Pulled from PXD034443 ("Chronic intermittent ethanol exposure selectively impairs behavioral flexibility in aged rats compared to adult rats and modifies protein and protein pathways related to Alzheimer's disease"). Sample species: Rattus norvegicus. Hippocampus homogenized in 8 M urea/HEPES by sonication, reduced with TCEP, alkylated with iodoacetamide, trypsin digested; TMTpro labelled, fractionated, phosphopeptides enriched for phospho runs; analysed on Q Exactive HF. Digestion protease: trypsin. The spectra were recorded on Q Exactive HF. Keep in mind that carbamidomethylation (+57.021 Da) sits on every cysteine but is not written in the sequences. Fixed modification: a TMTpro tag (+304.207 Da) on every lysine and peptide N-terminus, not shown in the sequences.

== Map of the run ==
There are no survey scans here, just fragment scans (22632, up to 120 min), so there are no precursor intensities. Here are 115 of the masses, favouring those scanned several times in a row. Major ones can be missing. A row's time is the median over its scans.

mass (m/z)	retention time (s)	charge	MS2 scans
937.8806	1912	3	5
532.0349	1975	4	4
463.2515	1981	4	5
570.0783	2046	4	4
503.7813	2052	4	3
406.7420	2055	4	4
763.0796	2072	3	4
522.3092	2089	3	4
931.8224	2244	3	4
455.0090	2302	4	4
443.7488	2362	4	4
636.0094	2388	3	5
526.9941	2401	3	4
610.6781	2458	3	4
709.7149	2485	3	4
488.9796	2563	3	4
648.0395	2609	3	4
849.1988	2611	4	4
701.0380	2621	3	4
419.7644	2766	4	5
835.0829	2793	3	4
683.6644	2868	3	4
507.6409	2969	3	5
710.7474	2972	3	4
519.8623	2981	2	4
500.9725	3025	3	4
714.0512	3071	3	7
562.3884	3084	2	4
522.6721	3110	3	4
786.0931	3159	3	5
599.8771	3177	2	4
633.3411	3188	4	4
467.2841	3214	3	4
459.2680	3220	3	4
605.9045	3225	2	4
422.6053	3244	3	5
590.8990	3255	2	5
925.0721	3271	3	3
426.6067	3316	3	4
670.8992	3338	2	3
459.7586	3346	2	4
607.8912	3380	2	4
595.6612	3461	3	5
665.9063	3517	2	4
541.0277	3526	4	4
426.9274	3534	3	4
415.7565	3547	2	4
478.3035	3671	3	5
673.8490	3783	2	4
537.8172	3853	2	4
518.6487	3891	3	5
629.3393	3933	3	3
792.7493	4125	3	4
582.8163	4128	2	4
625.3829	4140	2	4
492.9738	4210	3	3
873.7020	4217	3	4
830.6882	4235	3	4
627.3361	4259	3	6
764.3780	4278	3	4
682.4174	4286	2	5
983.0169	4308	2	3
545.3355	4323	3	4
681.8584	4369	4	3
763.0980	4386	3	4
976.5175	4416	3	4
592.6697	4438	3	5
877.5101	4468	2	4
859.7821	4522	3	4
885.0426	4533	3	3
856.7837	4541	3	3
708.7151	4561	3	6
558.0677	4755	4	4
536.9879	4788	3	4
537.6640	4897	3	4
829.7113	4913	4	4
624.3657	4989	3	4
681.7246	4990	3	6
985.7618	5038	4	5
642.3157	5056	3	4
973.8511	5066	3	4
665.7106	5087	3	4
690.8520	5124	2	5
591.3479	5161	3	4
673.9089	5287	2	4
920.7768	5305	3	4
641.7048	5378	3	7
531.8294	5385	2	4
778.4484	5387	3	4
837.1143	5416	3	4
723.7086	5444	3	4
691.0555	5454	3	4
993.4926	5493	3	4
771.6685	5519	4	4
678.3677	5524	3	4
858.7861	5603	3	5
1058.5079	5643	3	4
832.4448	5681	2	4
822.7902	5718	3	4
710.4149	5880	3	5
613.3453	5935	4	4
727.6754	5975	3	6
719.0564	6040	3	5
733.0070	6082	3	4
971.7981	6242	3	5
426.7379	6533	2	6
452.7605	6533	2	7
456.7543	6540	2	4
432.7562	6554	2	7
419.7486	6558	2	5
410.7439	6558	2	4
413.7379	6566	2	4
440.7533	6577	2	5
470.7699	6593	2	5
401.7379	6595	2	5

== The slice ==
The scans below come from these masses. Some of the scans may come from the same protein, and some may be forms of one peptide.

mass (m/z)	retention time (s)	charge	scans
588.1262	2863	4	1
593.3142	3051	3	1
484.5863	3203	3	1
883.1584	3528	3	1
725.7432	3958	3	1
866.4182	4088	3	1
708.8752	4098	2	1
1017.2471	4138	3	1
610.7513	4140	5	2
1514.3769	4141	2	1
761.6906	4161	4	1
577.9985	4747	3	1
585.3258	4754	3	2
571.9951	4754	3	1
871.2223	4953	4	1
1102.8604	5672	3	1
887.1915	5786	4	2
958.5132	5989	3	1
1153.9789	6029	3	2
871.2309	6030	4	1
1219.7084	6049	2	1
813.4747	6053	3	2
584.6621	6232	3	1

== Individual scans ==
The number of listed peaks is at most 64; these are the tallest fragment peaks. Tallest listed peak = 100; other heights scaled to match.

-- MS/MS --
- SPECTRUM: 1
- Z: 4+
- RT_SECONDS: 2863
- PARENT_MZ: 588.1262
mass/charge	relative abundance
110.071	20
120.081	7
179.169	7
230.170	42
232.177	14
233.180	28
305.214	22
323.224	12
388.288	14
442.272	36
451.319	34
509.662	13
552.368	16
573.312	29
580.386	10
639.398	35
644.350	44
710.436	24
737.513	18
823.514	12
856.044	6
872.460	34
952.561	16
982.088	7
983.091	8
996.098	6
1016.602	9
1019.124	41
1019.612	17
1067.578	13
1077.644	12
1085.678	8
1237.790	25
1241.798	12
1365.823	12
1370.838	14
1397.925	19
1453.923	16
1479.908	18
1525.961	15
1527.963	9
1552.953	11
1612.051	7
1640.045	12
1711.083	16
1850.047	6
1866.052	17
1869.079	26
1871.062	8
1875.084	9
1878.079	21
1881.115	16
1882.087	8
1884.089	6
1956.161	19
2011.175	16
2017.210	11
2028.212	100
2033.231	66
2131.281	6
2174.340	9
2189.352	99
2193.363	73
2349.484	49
Marked peaks:
- 451.319: y1
- 552.368: y2
- 639.398: y3
- 710.436: y4
- 823.514: y5
- 952.561: y6
- 1067.578: y7
- 737.513: b1
- 1397.925: b4
- 509.662: b5³⁺
- 1640.045: b6
- 1711.083: b7
- 856.044: b7²⁺
- 1612.051: a6
- 2349.484: prec
- 305.214: cleaved tag
Top hit: KLKDELASTK
Estimated confidence: very high, 99%

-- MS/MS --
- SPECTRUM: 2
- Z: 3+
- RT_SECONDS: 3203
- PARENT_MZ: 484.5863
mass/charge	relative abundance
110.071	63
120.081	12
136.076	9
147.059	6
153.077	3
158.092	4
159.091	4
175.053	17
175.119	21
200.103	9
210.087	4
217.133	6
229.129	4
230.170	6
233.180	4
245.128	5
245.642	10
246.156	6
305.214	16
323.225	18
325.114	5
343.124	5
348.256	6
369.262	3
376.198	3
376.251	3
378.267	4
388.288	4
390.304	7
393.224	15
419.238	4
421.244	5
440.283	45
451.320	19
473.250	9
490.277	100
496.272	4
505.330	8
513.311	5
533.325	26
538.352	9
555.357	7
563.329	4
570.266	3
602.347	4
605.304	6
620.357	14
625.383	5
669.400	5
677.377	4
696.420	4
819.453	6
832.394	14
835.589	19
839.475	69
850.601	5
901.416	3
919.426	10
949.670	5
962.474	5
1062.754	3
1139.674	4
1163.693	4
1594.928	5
Marked peaks:
- 175.119: y1
- 246.156: y2
- 393.224: y3
- 490.277: y4
- 245.642: y4²⁺
- 605.304: y5
- 832.394: y8
- 919.426: y9
- 533.325: b2
- 620.357: b3
- 677.377: b4
- 962.474: b7
- 158.092: y1-NH3
- 229.129: y2-NH3
- 376.198: y3-NH3
- 473.250: y4-NH3
- 901.416: y9-H2O
- 602.347: b3-H2O
- 505.330: a2
- 343.124: GT[Dehydrated]SD internal
- 120.081: Imm-F
- 305.214: cleaved tag
Top hit: DISGT[Dehydrated]SDPFAR
Estimated confidence: low, 50%
Other candidates: DISGTS[Dehydrated]DPFAR (very low, 30%); DISGTSD[Dehydrated]PFAR (very low, 10%)
Localization is not certain.

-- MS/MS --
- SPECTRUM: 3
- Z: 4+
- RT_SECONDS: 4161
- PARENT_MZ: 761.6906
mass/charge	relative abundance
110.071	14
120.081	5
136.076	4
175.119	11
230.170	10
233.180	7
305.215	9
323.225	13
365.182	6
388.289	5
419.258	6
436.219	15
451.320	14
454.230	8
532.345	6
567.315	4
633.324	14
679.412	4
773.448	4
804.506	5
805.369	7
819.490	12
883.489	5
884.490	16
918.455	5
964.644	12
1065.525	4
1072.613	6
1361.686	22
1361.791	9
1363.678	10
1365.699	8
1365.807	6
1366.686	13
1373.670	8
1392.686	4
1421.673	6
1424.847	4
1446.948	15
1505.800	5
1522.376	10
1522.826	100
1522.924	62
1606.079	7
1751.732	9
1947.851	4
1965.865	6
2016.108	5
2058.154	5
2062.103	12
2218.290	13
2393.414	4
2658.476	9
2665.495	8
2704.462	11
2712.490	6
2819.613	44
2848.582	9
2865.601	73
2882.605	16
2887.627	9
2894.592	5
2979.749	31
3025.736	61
Marked peaks:
- 175.119: y1
- 633.324: y5
- 805.369: y7
- 918.455: y8
- 1065.525: y9
- 419.258: b1
- 532.345: b2
- 964.644: b3
- 1373.670: y12-CH4SO
- 2016.108: y15-CH4SO
- 2062.103: y15-H2O
- 2393.414: b13-H2O
- 1522.376: prec²⁺
- 120.081: Imm-F
- 305.215: cleaved tag
Top hit: NLKPIKPM[Oxidation]QFLGDEETVR
Estimated confidence: high, 90%

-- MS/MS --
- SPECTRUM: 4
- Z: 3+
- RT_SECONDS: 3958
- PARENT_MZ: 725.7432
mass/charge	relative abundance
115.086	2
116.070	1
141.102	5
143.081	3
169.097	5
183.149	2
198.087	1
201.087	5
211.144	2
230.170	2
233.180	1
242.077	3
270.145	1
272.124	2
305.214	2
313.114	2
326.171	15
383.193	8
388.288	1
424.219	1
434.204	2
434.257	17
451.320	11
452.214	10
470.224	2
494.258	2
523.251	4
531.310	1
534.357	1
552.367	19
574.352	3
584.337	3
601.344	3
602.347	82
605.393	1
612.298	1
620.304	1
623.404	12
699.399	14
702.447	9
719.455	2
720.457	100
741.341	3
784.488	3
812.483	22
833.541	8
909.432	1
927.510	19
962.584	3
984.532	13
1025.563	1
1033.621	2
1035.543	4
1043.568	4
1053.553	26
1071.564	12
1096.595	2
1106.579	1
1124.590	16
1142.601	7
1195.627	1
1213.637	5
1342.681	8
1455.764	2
Marked peaks:
- 451.320: y1
- 552.367: y2
- 623.404: y3
- 720.457: y4
- 833.541: y5
- 962.584: y6
- 1033.621: y7
- 434.257: b1
- 531.310: b2
- 602.347: b3
- 699.399: b4
- 812.483: b5
- 927.510: b6
- 984.532: b7
- 1071.564: b8
- 1142.601: b9
- 1213.637: b10
- 1342.681: b11
- 1455.764: b12
- 534.357: y2-H2O
- 605.393: y3-H2O
- 702.447: y4-H2O
- 584.337: b3-H2O
- 1053.553: b8-H2O
- 1124.590: b9-H2O
- 1195.627: b10-H2O
- 574.352: a3
- 784.488: a5
- 1043.568: a8
- 115.086: AA-CO internal
- 141.102: PA-CO internal
- 143.081: AA internal
- 169.097: PA internal
- 183.149: PL-CO internal
- 201.087: AE internal
- 211.144: PL internal
- 270.145: PAT internal
- 272.124: AAE internal
- 326.171: PLN[Deamidated] internal
- 383.193: PLN[Deamidated]G internal
- 470.224: PLN[Deamidated]GS internal
- 494.258: PAPLN[Deamidated] internal
- 305.214: cleaved tag
Top hit: EPAPLN[Deamidated]GSAAELPATK
Estimated confidence: very high, 99%

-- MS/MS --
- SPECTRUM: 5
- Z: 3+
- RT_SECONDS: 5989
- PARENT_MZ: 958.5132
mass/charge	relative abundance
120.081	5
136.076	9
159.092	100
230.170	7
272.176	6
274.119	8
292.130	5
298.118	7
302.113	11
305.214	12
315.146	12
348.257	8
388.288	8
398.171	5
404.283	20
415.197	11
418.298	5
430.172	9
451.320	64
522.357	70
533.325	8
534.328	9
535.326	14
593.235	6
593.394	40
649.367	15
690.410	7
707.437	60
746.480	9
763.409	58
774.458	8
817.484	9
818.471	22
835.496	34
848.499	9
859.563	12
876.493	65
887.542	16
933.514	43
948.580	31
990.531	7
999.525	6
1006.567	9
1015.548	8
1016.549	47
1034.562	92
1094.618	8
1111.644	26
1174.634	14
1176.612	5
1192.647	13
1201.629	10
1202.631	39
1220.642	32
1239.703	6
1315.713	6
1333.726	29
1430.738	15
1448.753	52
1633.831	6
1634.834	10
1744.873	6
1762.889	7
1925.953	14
Marked peaks:
- 451.320: y1
- 522.357: y2
- 593.394: y3
- 707.437: y4
- 835.496: y5
- 948.580: y6
- 1111.644: y7
- 1239.703: y8
- 999.525: y14²⁺
- 404.283: b1
- 535.326: b2
- 649.367: b3
- 763.409: b4
- 876.493: b5
- 933.514: b6
- 1034.562: b7
- 1220.642: b8
- 1333.726: b9
- 1448.753: b10
- 1634.834: b11
- 1762.889: b12
- 1925.953: b13
- 690.410: y4-NH3
- 818.471: y5-NH3
- 1094.618: y7-NH3
- 1016.549: b7-H2O
- 1202.631: b8-H2O
- 1315.713: b9-H2O
- 1430.738: b10-H2O
- 1744.873: b12-H2O
- 848.499: a5
- 1006.567: a7
- 1192.647: a8
- 274.119: DW-CO internal
- 292.130: QY internal
- 302.113: DW internal
- 315.146: WQ internal
- 415.197: WID internal
- 430.172: DWQ internal
- 593.235: DWQY internal
- 136.076: Imm-Y
- 159.092: Imm-W
- 305.214: cleaved tag
Top hit: VMNNLGTWIDWQYLQNAAK
Estimated confidence: very high, 99%

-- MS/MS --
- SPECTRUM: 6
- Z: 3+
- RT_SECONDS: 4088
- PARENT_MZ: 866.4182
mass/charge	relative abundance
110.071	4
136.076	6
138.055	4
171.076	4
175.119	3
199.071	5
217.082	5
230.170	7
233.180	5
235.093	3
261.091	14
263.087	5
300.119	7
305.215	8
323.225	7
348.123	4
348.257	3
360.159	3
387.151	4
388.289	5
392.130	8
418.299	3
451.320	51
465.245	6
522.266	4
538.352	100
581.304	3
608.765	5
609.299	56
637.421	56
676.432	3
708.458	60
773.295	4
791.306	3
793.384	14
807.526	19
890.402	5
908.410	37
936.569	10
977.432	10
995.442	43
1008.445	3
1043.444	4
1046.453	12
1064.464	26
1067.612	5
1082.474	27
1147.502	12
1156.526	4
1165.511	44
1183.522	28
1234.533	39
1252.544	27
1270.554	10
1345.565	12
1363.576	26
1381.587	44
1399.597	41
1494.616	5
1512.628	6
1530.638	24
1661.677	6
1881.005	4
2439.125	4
Marked peaks:
- 451.320: y1
- 538.352: y2
- 637.421: y3
- 708.458: y4
- 807.526: y5
- 936.569: y6
- 1067.612: y7
- 465.245: b1
- 522.266: b2
- 609.299: b3
- 793.384: b5
- 908.410: b6
- 995.442: b7
- 1082.474: b8
- 1183.522: b9
- 1270.554: b10
- 1399.597: b11
- 1530.638: b12
- 1661.677: b13
- 890.402: b6-H2O
- 977.432: b7-H2O
- 1064.464: b8-H2O
- 1165.511: b9-H2O
- 1252.544: b10-H2O
- 1381.587: b11-H2O
- 1512.628: b12-H2O
- 581.304: a3
- 199.071: SE-H2O internal
- 217.082: SE internal
- 235.093: MM-CO internal
- 261.091: EM internal
- 263.087: MM internal
- 300.119: PSD internal
- 348.123: SEM internal
- 360.159: MEV internal
- 387.151: SPSD internal
- 392.130: EMM internal
- 305.215: cleaved tag
Top hit: CGSPSDSSTSEMMEVAVSK
Estimated confidence: very high, 99%

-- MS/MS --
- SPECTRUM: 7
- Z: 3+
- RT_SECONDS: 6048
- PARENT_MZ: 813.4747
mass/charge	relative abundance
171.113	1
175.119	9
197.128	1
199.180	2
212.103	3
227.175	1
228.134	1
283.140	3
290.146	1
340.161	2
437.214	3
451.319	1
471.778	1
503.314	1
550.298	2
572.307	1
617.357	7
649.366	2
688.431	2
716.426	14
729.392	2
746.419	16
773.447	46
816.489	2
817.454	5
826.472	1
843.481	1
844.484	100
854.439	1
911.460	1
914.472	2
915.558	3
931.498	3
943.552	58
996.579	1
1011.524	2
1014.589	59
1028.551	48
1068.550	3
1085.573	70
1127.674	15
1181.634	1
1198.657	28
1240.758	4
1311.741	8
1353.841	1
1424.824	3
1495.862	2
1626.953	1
Marked peaks:
- 175.119: y1
- 290.146: y2
- 437.214: y3
- 550.298: y4
- 649.366: y5
- 746.419: y6
- 817.454: y7
- 931.498: y8
- 1028.551: y9
- 1085.573: y10
- 1198.657: y11
- 1311.741: y12
- 1424.824: y13
- 1495.862: y14
- 503.314: b2
- 617.357: b4
- 716.426: b5
- 773.447: b6
- 844.484: b7
- 943.552: b8
- 1014.589: b9
- 1127.674: b10
- 1240.758: b11
- 1353.841: b12
- 729.392: y6-NH3
- 914.472: y8-NH3
- 1011.524: y9-NH3
- 1068.550: y10-NH3
- 1181.634: y11-NH3
- 826.472: b7-H2O
- 996.579: b9-H2O
- 688.431: a5
- 816.489: a7
- 915.558: a8
- 171.113: AV internal
- 197.128: PV internal
- 199.180: LL-CO internal
- 212.103: PN internal
- 227.175: LL internal
- 228.134: VGA internal
- 283.140: PNA internal
- 340.161: GPNA internal
- 572.307: PVIFD internal
Top hit: PTGGVGAVALLIGPNAPVIFDR
Estimated confidence: very high, 99%

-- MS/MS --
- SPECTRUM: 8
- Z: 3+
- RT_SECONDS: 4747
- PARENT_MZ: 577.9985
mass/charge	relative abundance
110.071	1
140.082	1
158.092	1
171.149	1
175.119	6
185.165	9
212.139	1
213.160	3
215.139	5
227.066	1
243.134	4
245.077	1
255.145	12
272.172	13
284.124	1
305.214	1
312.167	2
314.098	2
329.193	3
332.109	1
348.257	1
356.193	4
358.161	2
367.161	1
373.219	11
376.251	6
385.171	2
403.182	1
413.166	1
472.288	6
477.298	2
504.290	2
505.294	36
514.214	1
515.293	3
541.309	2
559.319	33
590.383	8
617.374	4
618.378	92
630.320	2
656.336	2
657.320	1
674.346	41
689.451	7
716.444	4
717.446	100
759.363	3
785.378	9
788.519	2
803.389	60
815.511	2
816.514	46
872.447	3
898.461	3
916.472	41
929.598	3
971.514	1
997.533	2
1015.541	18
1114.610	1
Marked peaks:
- 175.119: y1
- 272.172: y2
- 373.219: y3
- 472.288: y4
- 559.319: y5
- 674.346: y6
- 803.389: y7
- 916.472: y8
- 1015.541: y9
- 1114.610: y10
- 376.251: b1
- 505.294: b2
- 618.378: b3
- 717.446: b4
- 816.514: b5
- 929.598: b6
- 158.092: y1-NH3
- 255.145: y2-NH3
- 356.193: y3-NH3
- 541.309: y5-H2O
- 656.336: y6-H2O
- 657.320: y6-NH3
- 785.378: y7-H2O
- 898.461: y8-H2O
- 997.533: y9-H2O
- 348.257: a1
- 477.298: a2
- 590.383: a3
- 689.451: a4
- 788.519: a5
- 185.165: LV-CO internal
- 213.160: LV internal
- 215.139: EL-CO internal
- 227.066: ED-H2O internal
- 243.134: EL internal
- 245.077: ED internal
- 314.098: EDS-H2O internal
- 332.109: EDS internal
- 358.161: IED internal
- 403.182: DSVT internal
- 305.214: cleaved tag
Top hit: AELVVIEDSVTPR
Estimated confidence: very high, 99%

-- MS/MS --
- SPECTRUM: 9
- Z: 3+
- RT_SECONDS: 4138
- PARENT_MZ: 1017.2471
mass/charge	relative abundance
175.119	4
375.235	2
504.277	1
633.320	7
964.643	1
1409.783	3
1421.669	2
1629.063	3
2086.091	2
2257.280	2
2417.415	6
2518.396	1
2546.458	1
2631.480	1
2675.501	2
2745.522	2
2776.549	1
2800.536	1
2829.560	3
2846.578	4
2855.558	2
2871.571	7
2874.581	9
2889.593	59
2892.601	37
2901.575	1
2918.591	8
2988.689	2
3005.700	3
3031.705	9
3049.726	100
Marked peaks: nothing assigned
Top hit: none found

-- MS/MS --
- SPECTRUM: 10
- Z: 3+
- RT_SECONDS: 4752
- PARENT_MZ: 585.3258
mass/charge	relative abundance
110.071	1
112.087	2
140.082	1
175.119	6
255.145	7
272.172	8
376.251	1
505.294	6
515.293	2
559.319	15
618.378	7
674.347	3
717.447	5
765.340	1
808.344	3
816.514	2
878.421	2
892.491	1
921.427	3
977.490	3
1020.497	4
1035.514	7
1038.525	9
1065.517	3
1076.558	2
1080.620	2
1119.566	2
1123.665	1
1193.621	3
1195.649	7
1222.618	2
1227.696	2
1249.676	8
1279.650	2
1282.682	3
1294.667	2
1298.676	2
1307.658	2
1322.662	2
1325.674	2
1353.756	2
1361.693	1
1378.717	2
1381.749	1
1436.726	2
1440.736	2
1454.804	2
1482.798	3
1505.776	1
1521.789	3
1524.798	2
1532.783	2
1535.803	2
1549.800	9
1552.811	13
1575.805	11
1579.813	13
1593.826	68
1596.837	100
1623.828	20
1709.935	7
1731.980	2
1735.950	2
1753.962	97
Compared with scan 8, this peptide measures about 21.98 Da heavier. Shared peaks include that scan's b2, b3, b4, b5, y1, y2, y5 and y6.
Marked peaks:
- 175.119: y1
- 272.172: y2
- 559.319: y5
- 674.347: y6
- 1249.676: y11
- 1378.717: y12
- 376.251: b1
- 505.294: b2
- 618.378: b3
- 717.447: b4
- 816.514: b5
- 1080.620: b7
- 1195.649: b8
- 1282.682: b9
- 1381.749: b10
- 1482.798: b11
- 255.145: y2-NH3
- 808.344: y7-NH3
- 921.427: y8-NH3
- 1020.497: y9-NH3
- 1119.566: y10-NH3
- 1361.693: y12-NH3
- 1353.756: a10
- 1454.804: a11
- 1753.962: prec
- 112.087: Imm-R-NH3
Top hit: AELVVIEDSVTPR plus a sodium ion in place of a proton (+21.982 Da), site not determined
Estimated confidence: high, 90%

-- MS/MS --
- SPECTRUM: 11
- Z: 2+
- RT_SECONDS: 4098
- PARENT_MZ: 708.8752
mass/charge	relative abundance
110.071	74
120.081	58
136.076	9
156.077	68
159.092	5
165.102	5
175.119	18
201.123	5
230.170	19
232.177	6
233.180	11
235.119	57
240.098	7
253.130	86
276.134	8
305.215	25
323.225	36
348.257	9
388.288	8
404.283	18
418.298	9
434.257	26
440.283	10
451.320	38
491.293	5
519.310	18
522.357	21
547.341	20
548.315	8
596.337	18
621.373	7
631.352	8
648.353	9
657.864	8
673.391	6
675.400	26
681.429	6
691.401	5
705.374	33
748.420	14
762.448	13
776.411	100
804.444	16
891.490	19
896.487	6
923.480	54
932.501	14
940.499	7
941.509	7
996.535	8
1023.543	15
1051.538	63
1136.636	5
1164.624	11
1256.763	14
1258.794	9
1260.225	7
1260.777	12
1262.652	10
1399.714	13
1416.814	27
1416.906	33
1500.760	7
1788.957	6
Marked peaks:
- 156.077: y1
- 253.130: y2
- 404.283: b1
- 519.310: b2
- 648.353: b3
- 705.374: b4
- 776.411: b5
- 923.480: b6
- 1051.538: b7
- 1164.624: b8
- 235.119: y2-H2O
- 748.420: a5
- 1023.543: a7
- 1136.636: a8
- 276.134: FQ internal
- 110.071: Imm-H
- 120.081: Imm-F
- 305.215: cleaved tag
Top hit: VDEGAFQLPH
Estimated confidence: very high, 99%

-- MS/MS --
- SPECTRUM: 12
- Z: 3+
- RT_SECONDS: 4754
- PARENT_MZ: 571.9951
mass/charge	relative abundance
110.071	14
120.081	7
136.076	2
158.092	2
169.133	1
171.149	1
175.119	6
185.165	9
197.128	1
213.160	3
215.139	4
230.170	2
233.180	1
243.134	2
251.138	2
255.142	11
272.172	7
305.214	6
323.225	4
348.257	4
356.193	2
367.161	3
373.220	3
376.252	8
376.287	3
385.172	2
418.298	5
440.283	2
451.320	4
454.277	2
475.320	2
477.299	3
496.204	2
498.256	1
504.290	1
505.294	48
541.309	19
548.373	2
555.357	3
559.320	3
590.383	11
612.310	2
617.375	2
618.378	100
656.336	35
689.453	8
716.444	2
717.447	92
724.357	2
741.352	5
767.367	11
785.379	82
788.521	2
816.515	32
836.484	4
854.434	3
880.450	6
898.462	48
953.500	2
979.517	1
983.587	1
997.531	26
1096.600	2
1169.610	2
Relative to scan 8, the neutral mass is about 18.01 Da lighter. Recurring here: scan 8's b1, b2, b3, b4, b5, y1, y2 and y3. Moved by the same mass: that scan's y5 to 541.309, y6 to 656.336, y7 to 785.379, y8 to 898.462, y9 to 997.531.
Marked peaks:
- 175.119: y1
- 272.172: y2
- 373.220: y3
- 541.309: y5
- 656.336: y6
- 785.379: y7
- 898.462: y8
- 997.531: y9
- 1096.600: y10
- 376.252: b1
- 505.294: b2
- 618.378: b3
- 717.447: b4
- 816.515: b5
- 158.092: y1-NH3
- 255.142: y2-NH3
- 356.193: y3-NH3
- 454.277: y4-H2O
- 767.367: y7-H2O
- 880.450: y8-H2O
- 979.517: y9-H2O
- 348.257: a1
- 477.299: a2
- 590.383: a3
- 689.453: a4
- 788.521: a5
- 185.165: LV-CO internal
- 213.160: LV internal
- 215.139: EL-CO internal
- 243.134: EL internal
- 385.172: DS[Dehydrated]VT internal
- 305.214: cleaved tag
Top hit: AELVVIEDS[Dehydrated]VTPR
Estimated confidence: moderate, 65%
Other candidates: AELVVIED[Dehydrated]SVTPR (very low, 15%)
Localization is not certain.

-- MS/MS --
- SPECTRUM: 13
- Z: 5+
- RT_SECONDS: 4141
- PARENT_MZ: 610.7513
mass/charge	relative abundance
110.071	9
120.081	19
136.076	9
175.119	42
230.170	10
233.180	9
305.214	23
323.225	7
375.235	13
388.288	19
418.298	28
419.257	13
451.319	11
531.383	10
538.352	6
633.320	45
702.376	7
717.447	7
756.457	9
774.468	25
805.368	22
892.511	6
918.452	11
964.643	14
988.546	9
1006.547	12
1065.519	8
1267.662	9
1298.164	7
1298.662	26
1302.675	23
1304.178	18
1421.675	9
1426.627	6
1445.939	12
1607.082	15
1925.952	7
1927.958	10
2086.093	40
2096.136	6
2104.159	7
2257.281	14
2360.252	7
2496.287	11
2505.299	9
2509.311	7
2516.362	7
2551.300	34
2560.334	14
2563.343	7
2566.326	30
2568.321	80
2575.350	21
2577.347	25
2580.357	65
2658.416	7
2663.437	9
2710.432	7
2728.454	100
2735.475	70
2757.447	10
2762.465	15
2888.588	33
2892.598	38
Marked peaks: nothing assigned
Top hit: no peptide assigned

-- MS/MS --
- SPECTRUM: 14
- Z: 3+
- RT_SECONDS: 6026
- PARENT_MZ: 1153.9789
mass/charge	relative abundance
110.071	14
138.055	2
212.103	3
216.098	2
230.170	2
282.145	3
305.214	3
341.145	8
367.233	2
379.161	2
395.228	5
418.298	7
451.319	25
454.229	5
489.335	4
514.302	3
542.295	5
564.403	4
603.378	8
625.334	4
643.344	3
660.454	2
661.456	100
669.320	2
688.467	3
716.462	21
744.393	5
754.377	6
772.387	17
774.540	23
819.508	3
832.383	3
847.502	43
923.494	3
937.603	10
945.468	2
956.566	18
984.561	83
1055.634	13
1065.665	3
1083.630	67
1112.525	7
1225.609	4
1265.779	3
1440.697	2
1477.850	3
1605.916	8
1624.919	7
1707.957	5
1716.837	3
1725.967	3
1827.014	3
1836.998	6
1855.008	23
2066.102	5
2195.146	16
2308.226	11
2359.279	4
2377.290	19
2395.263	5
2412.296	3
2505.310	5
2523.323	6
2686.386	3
Marked peaks:
- 451.319: y1
- 564.403: y2
- 661.456: y3
- 774.540: y4
- 937.603: y5
- 1065.665: y6
- 1265.779: y8
- 1605.916: y11
- 2377.290: y18
- 418.298: b1
- 489.335: b2
- 603.378: b3
- 716.462: b4
- 847.502: b5
- 984.561: b6
- 1083.630: b7
- 1477.850: b11
- 1624.919: b12
- 1725.967: b13
- 1855.008: b14
- 2066.102: b16
- 2195.146: b17
- 2308.226: b18
- 2395.263: b19
- 2523.323: b20
- 2686.386: b21
- 2359.279: y18-H2O
- 1707.957: b13-H2O
- 1836.998: b14-H2O
- 2505.310: b20-H2O
- 688.467: a4
- 819.508: a5
- 956.566: a6
- 1055.634: a7
- 1827.014: a14
- 212.103: PN internal
- 216.098: SQ internal
- 282.145: PPS internal
- 341.145: EPN internal
- 379.161: SQY internal
- 395.228: PPSL internal
- 454.229: PNEI internal
- 542.295: PPSLF internal
- 643.344: PPSLFT internal
- 669.320: PNEISQ internal
- 110.071: Imm-H
- 305.214: cleaved tag
Top hit: IANLMHVPPSLFTEPNEISQYLPIK
Estimated confidence: very high, 99%

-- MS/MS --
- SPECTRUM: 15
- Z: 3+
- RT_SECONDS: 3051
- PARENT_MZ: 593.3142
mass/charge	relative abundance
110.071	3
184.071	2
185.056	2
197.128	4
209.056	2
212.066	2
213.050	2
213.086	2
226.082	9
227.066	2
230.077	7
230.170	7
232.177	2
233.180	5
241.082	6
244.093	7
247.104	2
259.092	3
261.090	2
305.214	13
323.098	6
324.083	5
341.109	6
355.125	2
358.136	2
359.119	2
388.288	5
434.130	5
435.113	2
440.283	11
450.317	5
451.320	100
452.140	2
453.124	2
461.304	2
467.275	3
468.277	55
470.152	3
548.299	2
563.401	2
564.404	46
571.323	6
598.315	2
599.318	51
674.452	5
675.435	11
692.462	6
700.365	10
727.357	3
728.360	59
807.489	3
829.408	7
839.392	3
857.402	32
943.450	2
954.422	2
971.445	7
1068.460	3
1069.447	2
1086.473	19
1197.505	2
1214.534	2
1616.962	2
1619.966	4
Marked peaks:
- 451.320: y1
- 564.404: y2
- 692.462: y3
- 807.489: y4
- 468.277: b1
- 599.318: b2
- 728.360: b3
- 857.402: b4
- 971.445: b5
- 1086.473: b6
- 1214.534: b7
- 674.452: y3-H2O
- 675.435: y3-NH3
- 839.392: b4-H2O
- 954.422: b5-NH3
- 1068.460: b6-H2O
- 1069.447: b6-NH3
- 1197.505: b7-NH3
- 440.283: a1
- 571.323: a2
- 700.365: a3
- 829.408: a4
- 943.450: a5
- 226.082: EN-H2O internal
- 230.077: ND internal
- 241.082: EE-H2O internal
- 244.093: EN internal
- 259.092: EE internal
- 261.090: ME internal
- 341.109: END-H2O internal
- 358.136: NDQ internal
- 359.119: END internal
- 305.214: cleaved tag
Top hit: YMEENDQLK
Estimated confidence: very high, 99%

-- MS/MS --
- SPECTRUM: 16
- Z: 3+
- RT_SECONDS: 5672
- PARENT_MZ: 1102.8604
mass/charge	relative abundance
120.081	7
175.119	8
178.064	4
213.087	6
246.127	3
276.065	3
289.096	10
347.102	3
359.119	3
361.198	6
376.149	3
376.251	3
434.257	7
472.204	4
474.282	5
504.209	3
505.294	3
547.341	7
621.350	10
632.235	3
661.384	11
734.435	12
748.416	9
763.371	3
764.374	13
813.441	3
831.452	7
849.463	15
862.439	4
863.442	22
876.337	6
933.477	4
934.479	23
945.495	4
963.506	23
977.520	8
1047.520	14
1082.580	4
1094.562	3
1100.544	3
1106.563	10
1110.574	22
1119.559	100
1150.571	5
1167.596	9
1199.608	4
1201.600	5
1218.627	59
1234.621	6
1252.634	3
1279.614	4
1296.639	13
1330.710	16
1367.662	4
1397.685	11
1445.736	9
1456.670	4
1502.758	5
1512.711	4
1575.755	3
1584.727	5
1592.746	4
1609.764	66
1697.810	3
Marked peaks:
- 175.119: y1
- 361.198: y2
- 474.282: y3
- 621.350: y4
- 734.435: y5
- 977.520: y7
- 1106.563: y8
- 1234.621: y9
- 1397.685: y10
- 1512.711: y11
- 1609.764: y12
- 434.257: b1
- 547.341: b2
- 661.384: b3
- 748.416: b4
- 849.463: b5
- 963.506: b6
- 1110.574: b7
- 1167.596: b8
- 1296.639: b9
- 1456.670: b10
- 1584.727: b11
- 1697.810: b12
- 1592.746: y12-NH3
- 831.452: b5-H2O
- 945.495: b6-H2O
- 1150.571: b8-NH3
- 1279.614: b9-NH3
- 1082.580: a7
- 213.087: PD internal
- 289.096: CQ internal
- 347.102: GEC internal
- 376.149: PDY internal
- 504.209: PDYQ internal
- 120.081: Imm-F
Top hit: EINSTNFGECQIPDYQEQDIFLWR
Estimated confidence: very high, 99%

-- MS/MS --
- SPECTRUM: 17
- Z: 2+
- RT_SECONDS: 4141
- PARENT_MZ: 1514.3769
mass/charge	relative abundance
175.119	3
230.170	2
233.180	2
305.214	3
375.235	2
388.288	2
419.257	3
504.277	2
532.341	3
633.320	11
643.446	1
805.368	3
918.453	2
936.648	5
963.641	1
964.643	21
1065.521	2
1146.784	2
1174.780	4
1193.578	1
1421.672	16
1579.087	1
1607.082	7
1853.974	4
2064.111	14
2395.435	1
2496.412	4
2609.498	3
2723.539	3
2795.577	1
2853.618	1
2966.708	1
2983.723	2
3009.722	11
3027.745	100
Relative to scan 3, the neutral mass is about 15.99 Da lighter. Shared peaks include scan 3's b1, b2, b3, y1, y5, y7, y8 and y9.
Marked peaks:
- 175.119: y1
- 375.235: y3
- 504.277: y4
- 633.320: y5
- 805.368: y7
- 918.453: y8
- 1065.521: y9
- 1193.578: y10
- 1421.672: y12
- 1853.974: y13
- 2064.111: y15
- 2496.412: y16
- 2609.498: y17
- 419.257: b1
- 532.341: b2
- 964.643: b3
- 1174.780: b5
- 1607.082: b6
- 2395.435: b13
- 2853.618: b17
- 936.648: a3
- 1146.784: a5
- 1579.087: a6
- 3027.745: prec
- 643.446: LKP internal
- 305.214: cleaved tag
Top hit: NLKPIKPMQFLGDEETVR
Estimated confidence: very high, 99%

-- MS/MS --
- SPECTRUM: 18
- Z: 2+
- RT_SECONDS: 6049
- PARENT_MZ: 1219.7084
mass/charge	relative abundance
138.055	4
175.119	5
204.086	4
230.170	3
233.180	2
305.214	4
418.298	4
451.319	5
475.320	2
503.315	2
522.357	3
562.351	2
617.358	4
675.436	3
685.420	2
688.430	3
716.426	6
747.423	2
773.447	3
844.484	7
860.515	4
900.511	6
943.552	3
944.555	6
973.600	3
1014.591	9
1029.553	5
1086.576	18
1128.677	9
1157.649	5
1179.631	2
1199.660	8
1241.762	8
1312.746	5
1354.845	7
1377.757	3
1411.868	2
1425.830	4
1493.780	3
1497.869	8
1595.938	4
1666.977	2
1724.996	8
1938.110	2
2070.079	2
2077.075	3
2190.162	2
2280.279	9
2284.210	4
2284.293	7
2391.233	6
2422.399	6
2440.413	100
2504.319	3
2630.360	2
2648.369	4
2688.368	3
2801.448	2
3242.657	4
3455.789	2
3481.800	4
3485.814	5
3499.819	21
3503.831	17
Same neutral mass as scan 7, in a different charge state and at about the same time. Recurring here: scan 7's b2, b4, b5, b6, b7, b8, b9 and y1.
Marked peaks:
- 175.119: y1
- 503.315: b2
- 617.358: b4
- 716.426: b5
- 773.447: b6
- 844.484: b7
- 943.552: b8
- 1014.591: b9
- 475.320: a2
- 688.430: a5
- 305.214: cleaved tag
Top hit: PTGGVGAVALLIGPNAPVIFDR
Estimated confidence: high, 90%

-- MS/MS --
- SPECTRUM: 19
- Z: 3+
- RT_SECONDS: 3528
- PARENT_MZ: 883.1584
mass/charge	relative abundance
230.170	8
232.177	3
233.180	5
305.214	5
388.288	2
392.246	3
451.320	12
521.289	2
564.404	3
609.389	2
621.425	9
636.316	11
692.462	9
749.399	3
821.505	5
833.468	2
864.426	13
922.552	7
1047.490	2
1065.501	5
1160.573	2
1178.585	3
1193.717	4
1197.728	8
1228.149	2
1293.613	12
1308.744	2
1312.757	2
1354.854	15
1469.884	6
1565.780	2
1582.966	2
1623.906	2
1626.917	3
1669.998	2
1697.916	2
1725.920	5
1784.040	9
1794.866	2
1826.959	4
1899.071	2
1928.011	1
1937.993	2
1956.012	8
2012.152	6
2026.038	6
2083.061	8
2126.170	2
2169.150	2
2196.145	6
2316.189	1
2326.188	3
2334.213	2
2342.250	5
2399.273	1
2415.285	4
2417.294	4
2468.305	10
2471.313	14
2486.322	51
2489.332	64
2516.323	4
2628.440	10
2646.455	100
Marked peaks:
- 451.320: y1
- 564.404: y2
- 621.425: y3
- 692.462: y4
- 821.505: y5
- 922.552: y6
- 1354.854: y7
- 1469.884: y8
- 1582.966: y9
- 1669.998: y10
- 1784.040: y11
- 1899.071: y12
- 2012.152: y13
- 392.246: b1
- 521.289: b2
- 636.316: b3
- 749.399: b4
- 864.426: b5
- 1065.501: b7
- 1178.585: b8
- 1293.613: b9
- 1725.920: b10
- 1826.959: b11
- 1956.012: b12
- 1047.490: b7-H2O
- 1160.573: b8-H2O
- 1937.993: b12-H2O
- 1697.916: a10
- 1928.011: a12
- 305.214: cleaved tag
Top hit: SEDLDNSIDKTEAGIK
Estimated confidence: very high, 99%

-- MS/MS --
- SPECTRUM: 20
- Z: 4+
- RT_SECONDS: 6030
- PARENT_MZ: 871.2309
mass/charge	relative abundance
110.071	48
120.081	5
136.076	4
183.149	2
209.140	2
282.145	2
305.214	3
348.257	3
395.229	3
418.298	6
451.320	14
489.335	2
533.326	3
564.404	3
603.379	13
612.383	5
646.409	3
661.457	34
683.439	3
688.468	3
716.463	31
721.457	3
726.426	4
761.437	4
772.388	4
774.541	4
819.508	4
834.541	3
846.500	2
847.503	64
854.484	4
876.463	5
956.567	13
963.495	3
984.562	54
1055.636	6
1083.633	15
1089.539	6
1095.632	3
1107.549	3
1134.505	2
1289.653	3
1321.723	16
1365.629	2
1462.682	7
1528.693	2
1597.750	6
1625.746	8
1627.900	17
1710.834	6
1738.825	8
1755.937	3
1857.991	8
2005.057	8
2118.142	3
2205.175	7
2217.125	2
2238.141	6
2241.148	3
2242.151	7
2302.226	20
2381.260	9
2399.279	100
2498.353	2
Against scan 14, the neutral mass is about 21.98 Da heavier. Shared peaks include scan 14's b4, b5, b6, b7, y1, y2, y3 and y4. Moved by the same mass: scan 14's b17 to 2217.125, y11 to 1627.900, y18 to 2399.279.
Marked peaks:
- 451.320: y1
- 564.404: y2
- 661.457: y3
- 774.541: y4
- 1627.900: y11
- 1857.991: y13
- 2005.057: y14
- 2118.142: y15
- 2205.175: y16
- 2302.226: y17
- 2399.279: y18
- 2498.353: y19
- 418.298: b1
- 489.335: b2
- 603.379: b3
- 716.463: b4
- 847.503: b5
- 984.562: b6
- 1083.633: b7
- 2217.125: b17
- 2381.260: y18-H2O
- 854.484: b13-H2O²⁺
- 688.468: a4
- 819.508: a5
- 956.567: a6
- 1055.636: a7
- 282.145: PPS internal
- 395.229: PPSL internal
- 110.071: Imm-H
- 120.081: Imm-F
- 136.076: Imm-Y
- 305.214: cleaved tag
Top hit: IANLMHVPPSLFTEPNEISQYLPIK and a sodium ion in place of a proton (+21.982 Da), position not fixed by the fragments
Estimated confidence: high, 90%

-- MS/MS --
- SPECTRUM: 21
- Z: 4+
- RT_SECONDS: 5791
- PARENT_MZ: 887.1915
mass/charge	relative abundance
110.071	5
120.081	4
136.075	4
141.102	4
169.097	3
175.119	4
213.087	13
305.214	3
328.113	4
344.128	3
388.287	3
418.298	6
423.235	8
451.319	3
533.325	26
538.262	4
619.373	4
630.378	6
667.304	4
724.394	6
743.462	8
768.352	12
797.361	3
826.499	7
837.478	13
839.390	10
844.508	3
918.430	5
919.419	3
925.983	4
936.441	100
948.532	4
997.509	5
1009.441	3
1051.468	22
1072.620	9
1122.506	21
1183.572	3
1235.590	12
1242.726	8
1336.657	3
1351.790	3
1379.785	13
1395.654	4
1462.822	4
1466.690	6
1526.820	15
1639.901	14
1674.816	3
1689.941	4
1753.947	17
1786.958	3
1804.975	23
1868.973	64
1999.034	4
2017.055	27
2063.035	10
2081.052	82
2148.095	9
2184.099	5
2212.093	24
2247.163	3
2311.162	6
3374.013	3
Marked peaks:
- 175.119: y1
- 423.235: y3
- 538.262: y4
- 667.304: y5
- 768.352: y6
- 839.390: y7
- 936.441: y8
- 1051.468: y9
- 1122.506: y10
- 1235.590: y11
- 418.298: b1
- 533.325: b2
- 630.378: b3
- 743.462: b4
- 844.508: b5
- 1072.620: b7
- 1242.726: b9
- 1379.785: b10
- 1526.820: b11
- 1639.901: b12
- 1753.947: b13
- 1868.973: b14
- 2081.052: b16
- 2212.093: b17
- 2311.162: b18
- 918.430: y8-H2O
- 919.419: y8-NH3
- 826.499: b5-H2O
- 1462.822: b11-CH4SO
- 1689.941: b13-CH4SO
- 1804.975: b14-CH4SO
- 925.983: b14-H2O²⁺
- 2017.055: b16-CH4SO
- 2063.035: b16-H2O
- 2148.095: b17-CH4SO
- 2247.163: b18-CH4SO
- 1351.790: a10
- 2184.099: a17
- 141.102: PA-CO internal
- 169.097: PA internal
- 213.087: DP internal
- 328.113: DPD internal
- 344.128: PDM internal
- 110.071: Imm-H
- 120.081: Imm-F
- 305.214: cleaved tag
Top hit: IDPLTLDGLHM[Oxidation]LNDPDMVLADPATEDTFR
Estimated confidence: very high, 99%

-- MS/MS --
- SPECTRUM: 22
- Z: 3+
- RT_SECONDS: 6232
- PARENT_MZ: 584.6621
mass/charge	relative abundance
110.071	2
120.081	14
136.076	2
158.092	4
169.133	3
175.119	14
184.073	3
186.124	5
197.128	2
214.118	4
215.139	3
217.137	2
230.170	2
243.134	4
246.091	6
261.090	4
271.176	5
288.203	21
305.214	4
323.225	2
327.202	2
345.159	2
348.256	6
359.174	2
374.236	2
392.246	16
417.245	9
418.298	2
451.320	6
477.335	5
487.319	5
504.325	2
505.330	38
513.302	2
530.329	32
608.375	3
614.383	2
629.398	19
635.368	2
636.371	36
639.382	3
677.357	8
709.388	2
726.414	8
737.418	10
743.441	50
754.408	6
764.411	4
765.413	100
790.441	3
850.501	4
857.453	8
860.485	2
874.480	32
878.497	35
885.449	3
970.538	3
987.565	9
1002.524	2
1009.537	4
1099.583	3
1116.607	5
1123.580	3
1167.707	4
Marked peaks:
- 175.119: y1
- 288.203: y2
- 417.245: y3
- 530.329: y4
- 629.398: y5
- 743.441: y6
- 874.480: y7
- 987.565: y8
- 1116.607: y9
- 392.246: b1
- 505.330: b2
- 636.371: b3
- 765.413: b4
- 878.497: b5
- 1009.537: b6
- 1123.580: b7
- 158.092: y1-NH3
- 271.176: y2-NH3
- 513.302: y4-NH3
- 726.414: y6-NH3
- 857.453: y7-NH3
- 970.538: y8-NH3
- 1099.583: y9-NH3
- 487.319: b2-H2O
- 860.485: b5-H2O
- 477.335: a2
- 608.375: a3
- 737.418: a4
- 850.501: a5
- 186.124: NV-CO internal
- 214.118: NV internal
- 215.139: EL-CO internal
- 243.134: EL internal
- 246.091: MN internal
- 261.090: ME internal
- 327.202: NVL internal
- 345.159: MNV internal
- 359.174: LMN internal
- 305.214: cleaved tag
Top hit: SIMELMNVLELR
Estimated confidence: very high, 99%

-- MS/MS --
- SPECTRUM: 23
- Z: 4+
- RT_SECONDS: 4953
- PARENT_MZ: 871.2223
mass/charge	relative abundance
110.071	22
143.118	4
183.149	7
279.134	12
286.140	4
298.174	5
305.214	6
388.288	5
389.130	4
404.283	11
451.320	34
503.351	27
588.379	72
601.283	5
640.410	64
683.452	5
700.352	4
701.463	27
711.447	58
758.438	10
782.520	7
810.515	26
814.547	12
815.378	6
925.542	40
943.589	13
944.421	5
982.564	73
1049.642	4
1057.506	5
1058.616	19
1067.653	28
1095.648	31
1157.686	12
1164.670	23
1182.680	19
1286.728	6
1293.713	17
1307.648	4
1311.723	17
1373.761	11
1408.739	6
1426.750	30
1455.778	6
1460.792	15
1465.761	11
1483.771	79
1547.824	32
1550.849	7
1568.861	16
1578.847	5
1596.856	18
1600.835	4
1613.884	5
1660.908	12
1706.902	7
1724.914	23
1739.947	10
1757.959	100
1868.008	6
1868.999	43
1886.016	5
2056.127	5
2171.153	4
Marked peaks:
- 451.320: y1
- 588.379: y2
- 701.463: y3
- 814.547: y4
- 943.589: y5
- 1058.616: y6
- 1157.686: y7
- 1286.728: y8
- 1373.761: y9
- 1460.792: y10
- 1547.824: y11
- 1660.908: y12
- 1757.959: y13
- 1886.016: y14
- 2056.127: y16
- 2171.153: y17
- 404.283: b1
- 503.351: b2
- 640.410: b3
- 711.447: b4
- 810.515: b5
- 925.542: b6
- 982.564: b7
- 1095.648: b8
- 1182.680: b9
- 1311.723: b10
- 1426.750: b11
- 1483.771: b12
- 1596.856: b13
- 1724.914: b14
- 683.452: y3-H2O
- 1739.947: y13-H2O
- 1868.008: y14-H2O
- 1868.999: y14-NH3
- 1164.670: b9-H2O
- 1293.713: b10-H2O
- 1408.739: b11-H2O
- 1465.761: b12-H2O
- 1578.847: b13-H2O
- 1706.902: b14-H2O
- 782.520: a5
- 1067.653: a8
- 1455.778: a12
- 1568.861: a13
- 286.140: AVD internal
- 298.174: PLS internal
- 389.130: SEN[Deamidated]G internal
- 601.283: PLSSSE internal
- 110.071: Imm-H
- 305.214: cleaved tag
Top hit: VVHAVDGLSEN[Deamidated]GIQPLSSSEVDELIHK
Estimated confidence: very high, 99%

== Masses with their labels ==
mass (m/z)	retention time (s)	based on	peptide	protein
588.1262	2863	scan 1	KLKDELASTK	Bcap31
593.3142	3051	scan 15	YMEENDQLK	Bcap31
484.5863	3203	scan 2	DISGT[Dehydrated]SDPFAR (site uncertain)	Rasal1
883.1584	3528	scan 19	SEDLDNSIDKTEAGIK	Smc3
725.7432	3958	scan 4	EPAPLN[Deamidated]GSAAELPATK	Palm
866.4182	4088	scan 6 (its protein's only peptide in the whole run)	CGSPSDSSTSEMMEVAVSK	Akt2 (rests on one peptide)
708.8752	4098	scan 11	VDEGAFQLPH	Rasal1
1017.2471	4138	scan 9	unknown	-
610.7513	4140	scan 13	unknown	-
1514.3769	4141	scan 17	NLKPIKPMQFLGDEETVR	Pgam1
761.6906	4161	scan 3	NLKPIKPM[Oxidation]QFLGDEETVR	Pgam1
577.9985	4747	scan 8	AELVVIEDSVTPR	Palm
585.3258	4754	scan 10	AELVVIEDSVTPR + a sodium ion in place of a proton (+21.982 Da) (site open)	Palm
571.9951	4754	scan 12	AELVVIEDS[Dehydrated]VTPR (uncertain)	Palm, if the peptide is right
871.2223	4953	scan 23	VVHAVDGLSEN[Deamidated]GIQPLSSSEVDELIHK	Palm
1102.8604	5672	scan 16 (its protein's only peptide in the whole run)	EINSTNFGECQIPDYQEQDIFLWR	Magi1 (rests on one peptide)
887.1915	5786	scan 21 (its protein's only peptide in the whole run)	IDPLTLDGLHM[Oxidation]LNDPDMVLADPATEDTFR	Crtc1 (rests on one peptide)
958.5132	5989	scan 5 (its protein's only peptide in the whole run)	VMNNLGTWIDWQYLQNAAK	Arih2 (rests on one peptide)
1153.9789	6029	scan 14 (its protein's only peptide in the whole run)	IANLMHVPPSLFTEPNEISQYLPIK	Tiprl (rests on one peptide)
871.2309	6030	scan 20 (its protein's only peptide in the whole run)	IANLMHVPPSLFTEPNEISQYLPIK + a sodium ion in place of a proton (+21.982 Da) (site open)	Tiprl (rests on one peptide)
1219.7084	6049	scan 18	PTGGVGAVALLIGPNAPVIFDR	Hmgcs1
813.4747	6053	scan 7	PTGGVGAVALLIGPNAPVIFDR	Hmgcs1
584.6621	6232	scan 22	SIMELMNVLELR	Smc3

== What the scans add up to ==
- Scans 1 and 15: 2 peptides of B-cell receptor-associated protein (Bcap31, A0A0G2JXK2). These scans cover residues 184-192 and 223-232 of its 279 residues.
- Scans 2 and 11: 2 peptides of RAS protein activator like 1 (Rasal1, D3ZHY9). These scans cover residues 149-159 and 625-634 of its 801 residues.
- Scans 4, 8, 10 and 23: 3 peptides of Paralemmin-1 (Palm, Q920Q0). These scans cover residues 211-237 and 325-353 of its 383 residues. Scan 12 may belong here too.
- Scans 19 and 22: 2 peptides of Structural maintenance of chromosomes protein 3 (Smc3, P97690). These scans cover residues 880-895 and 1013-1024 of its 1191 residues.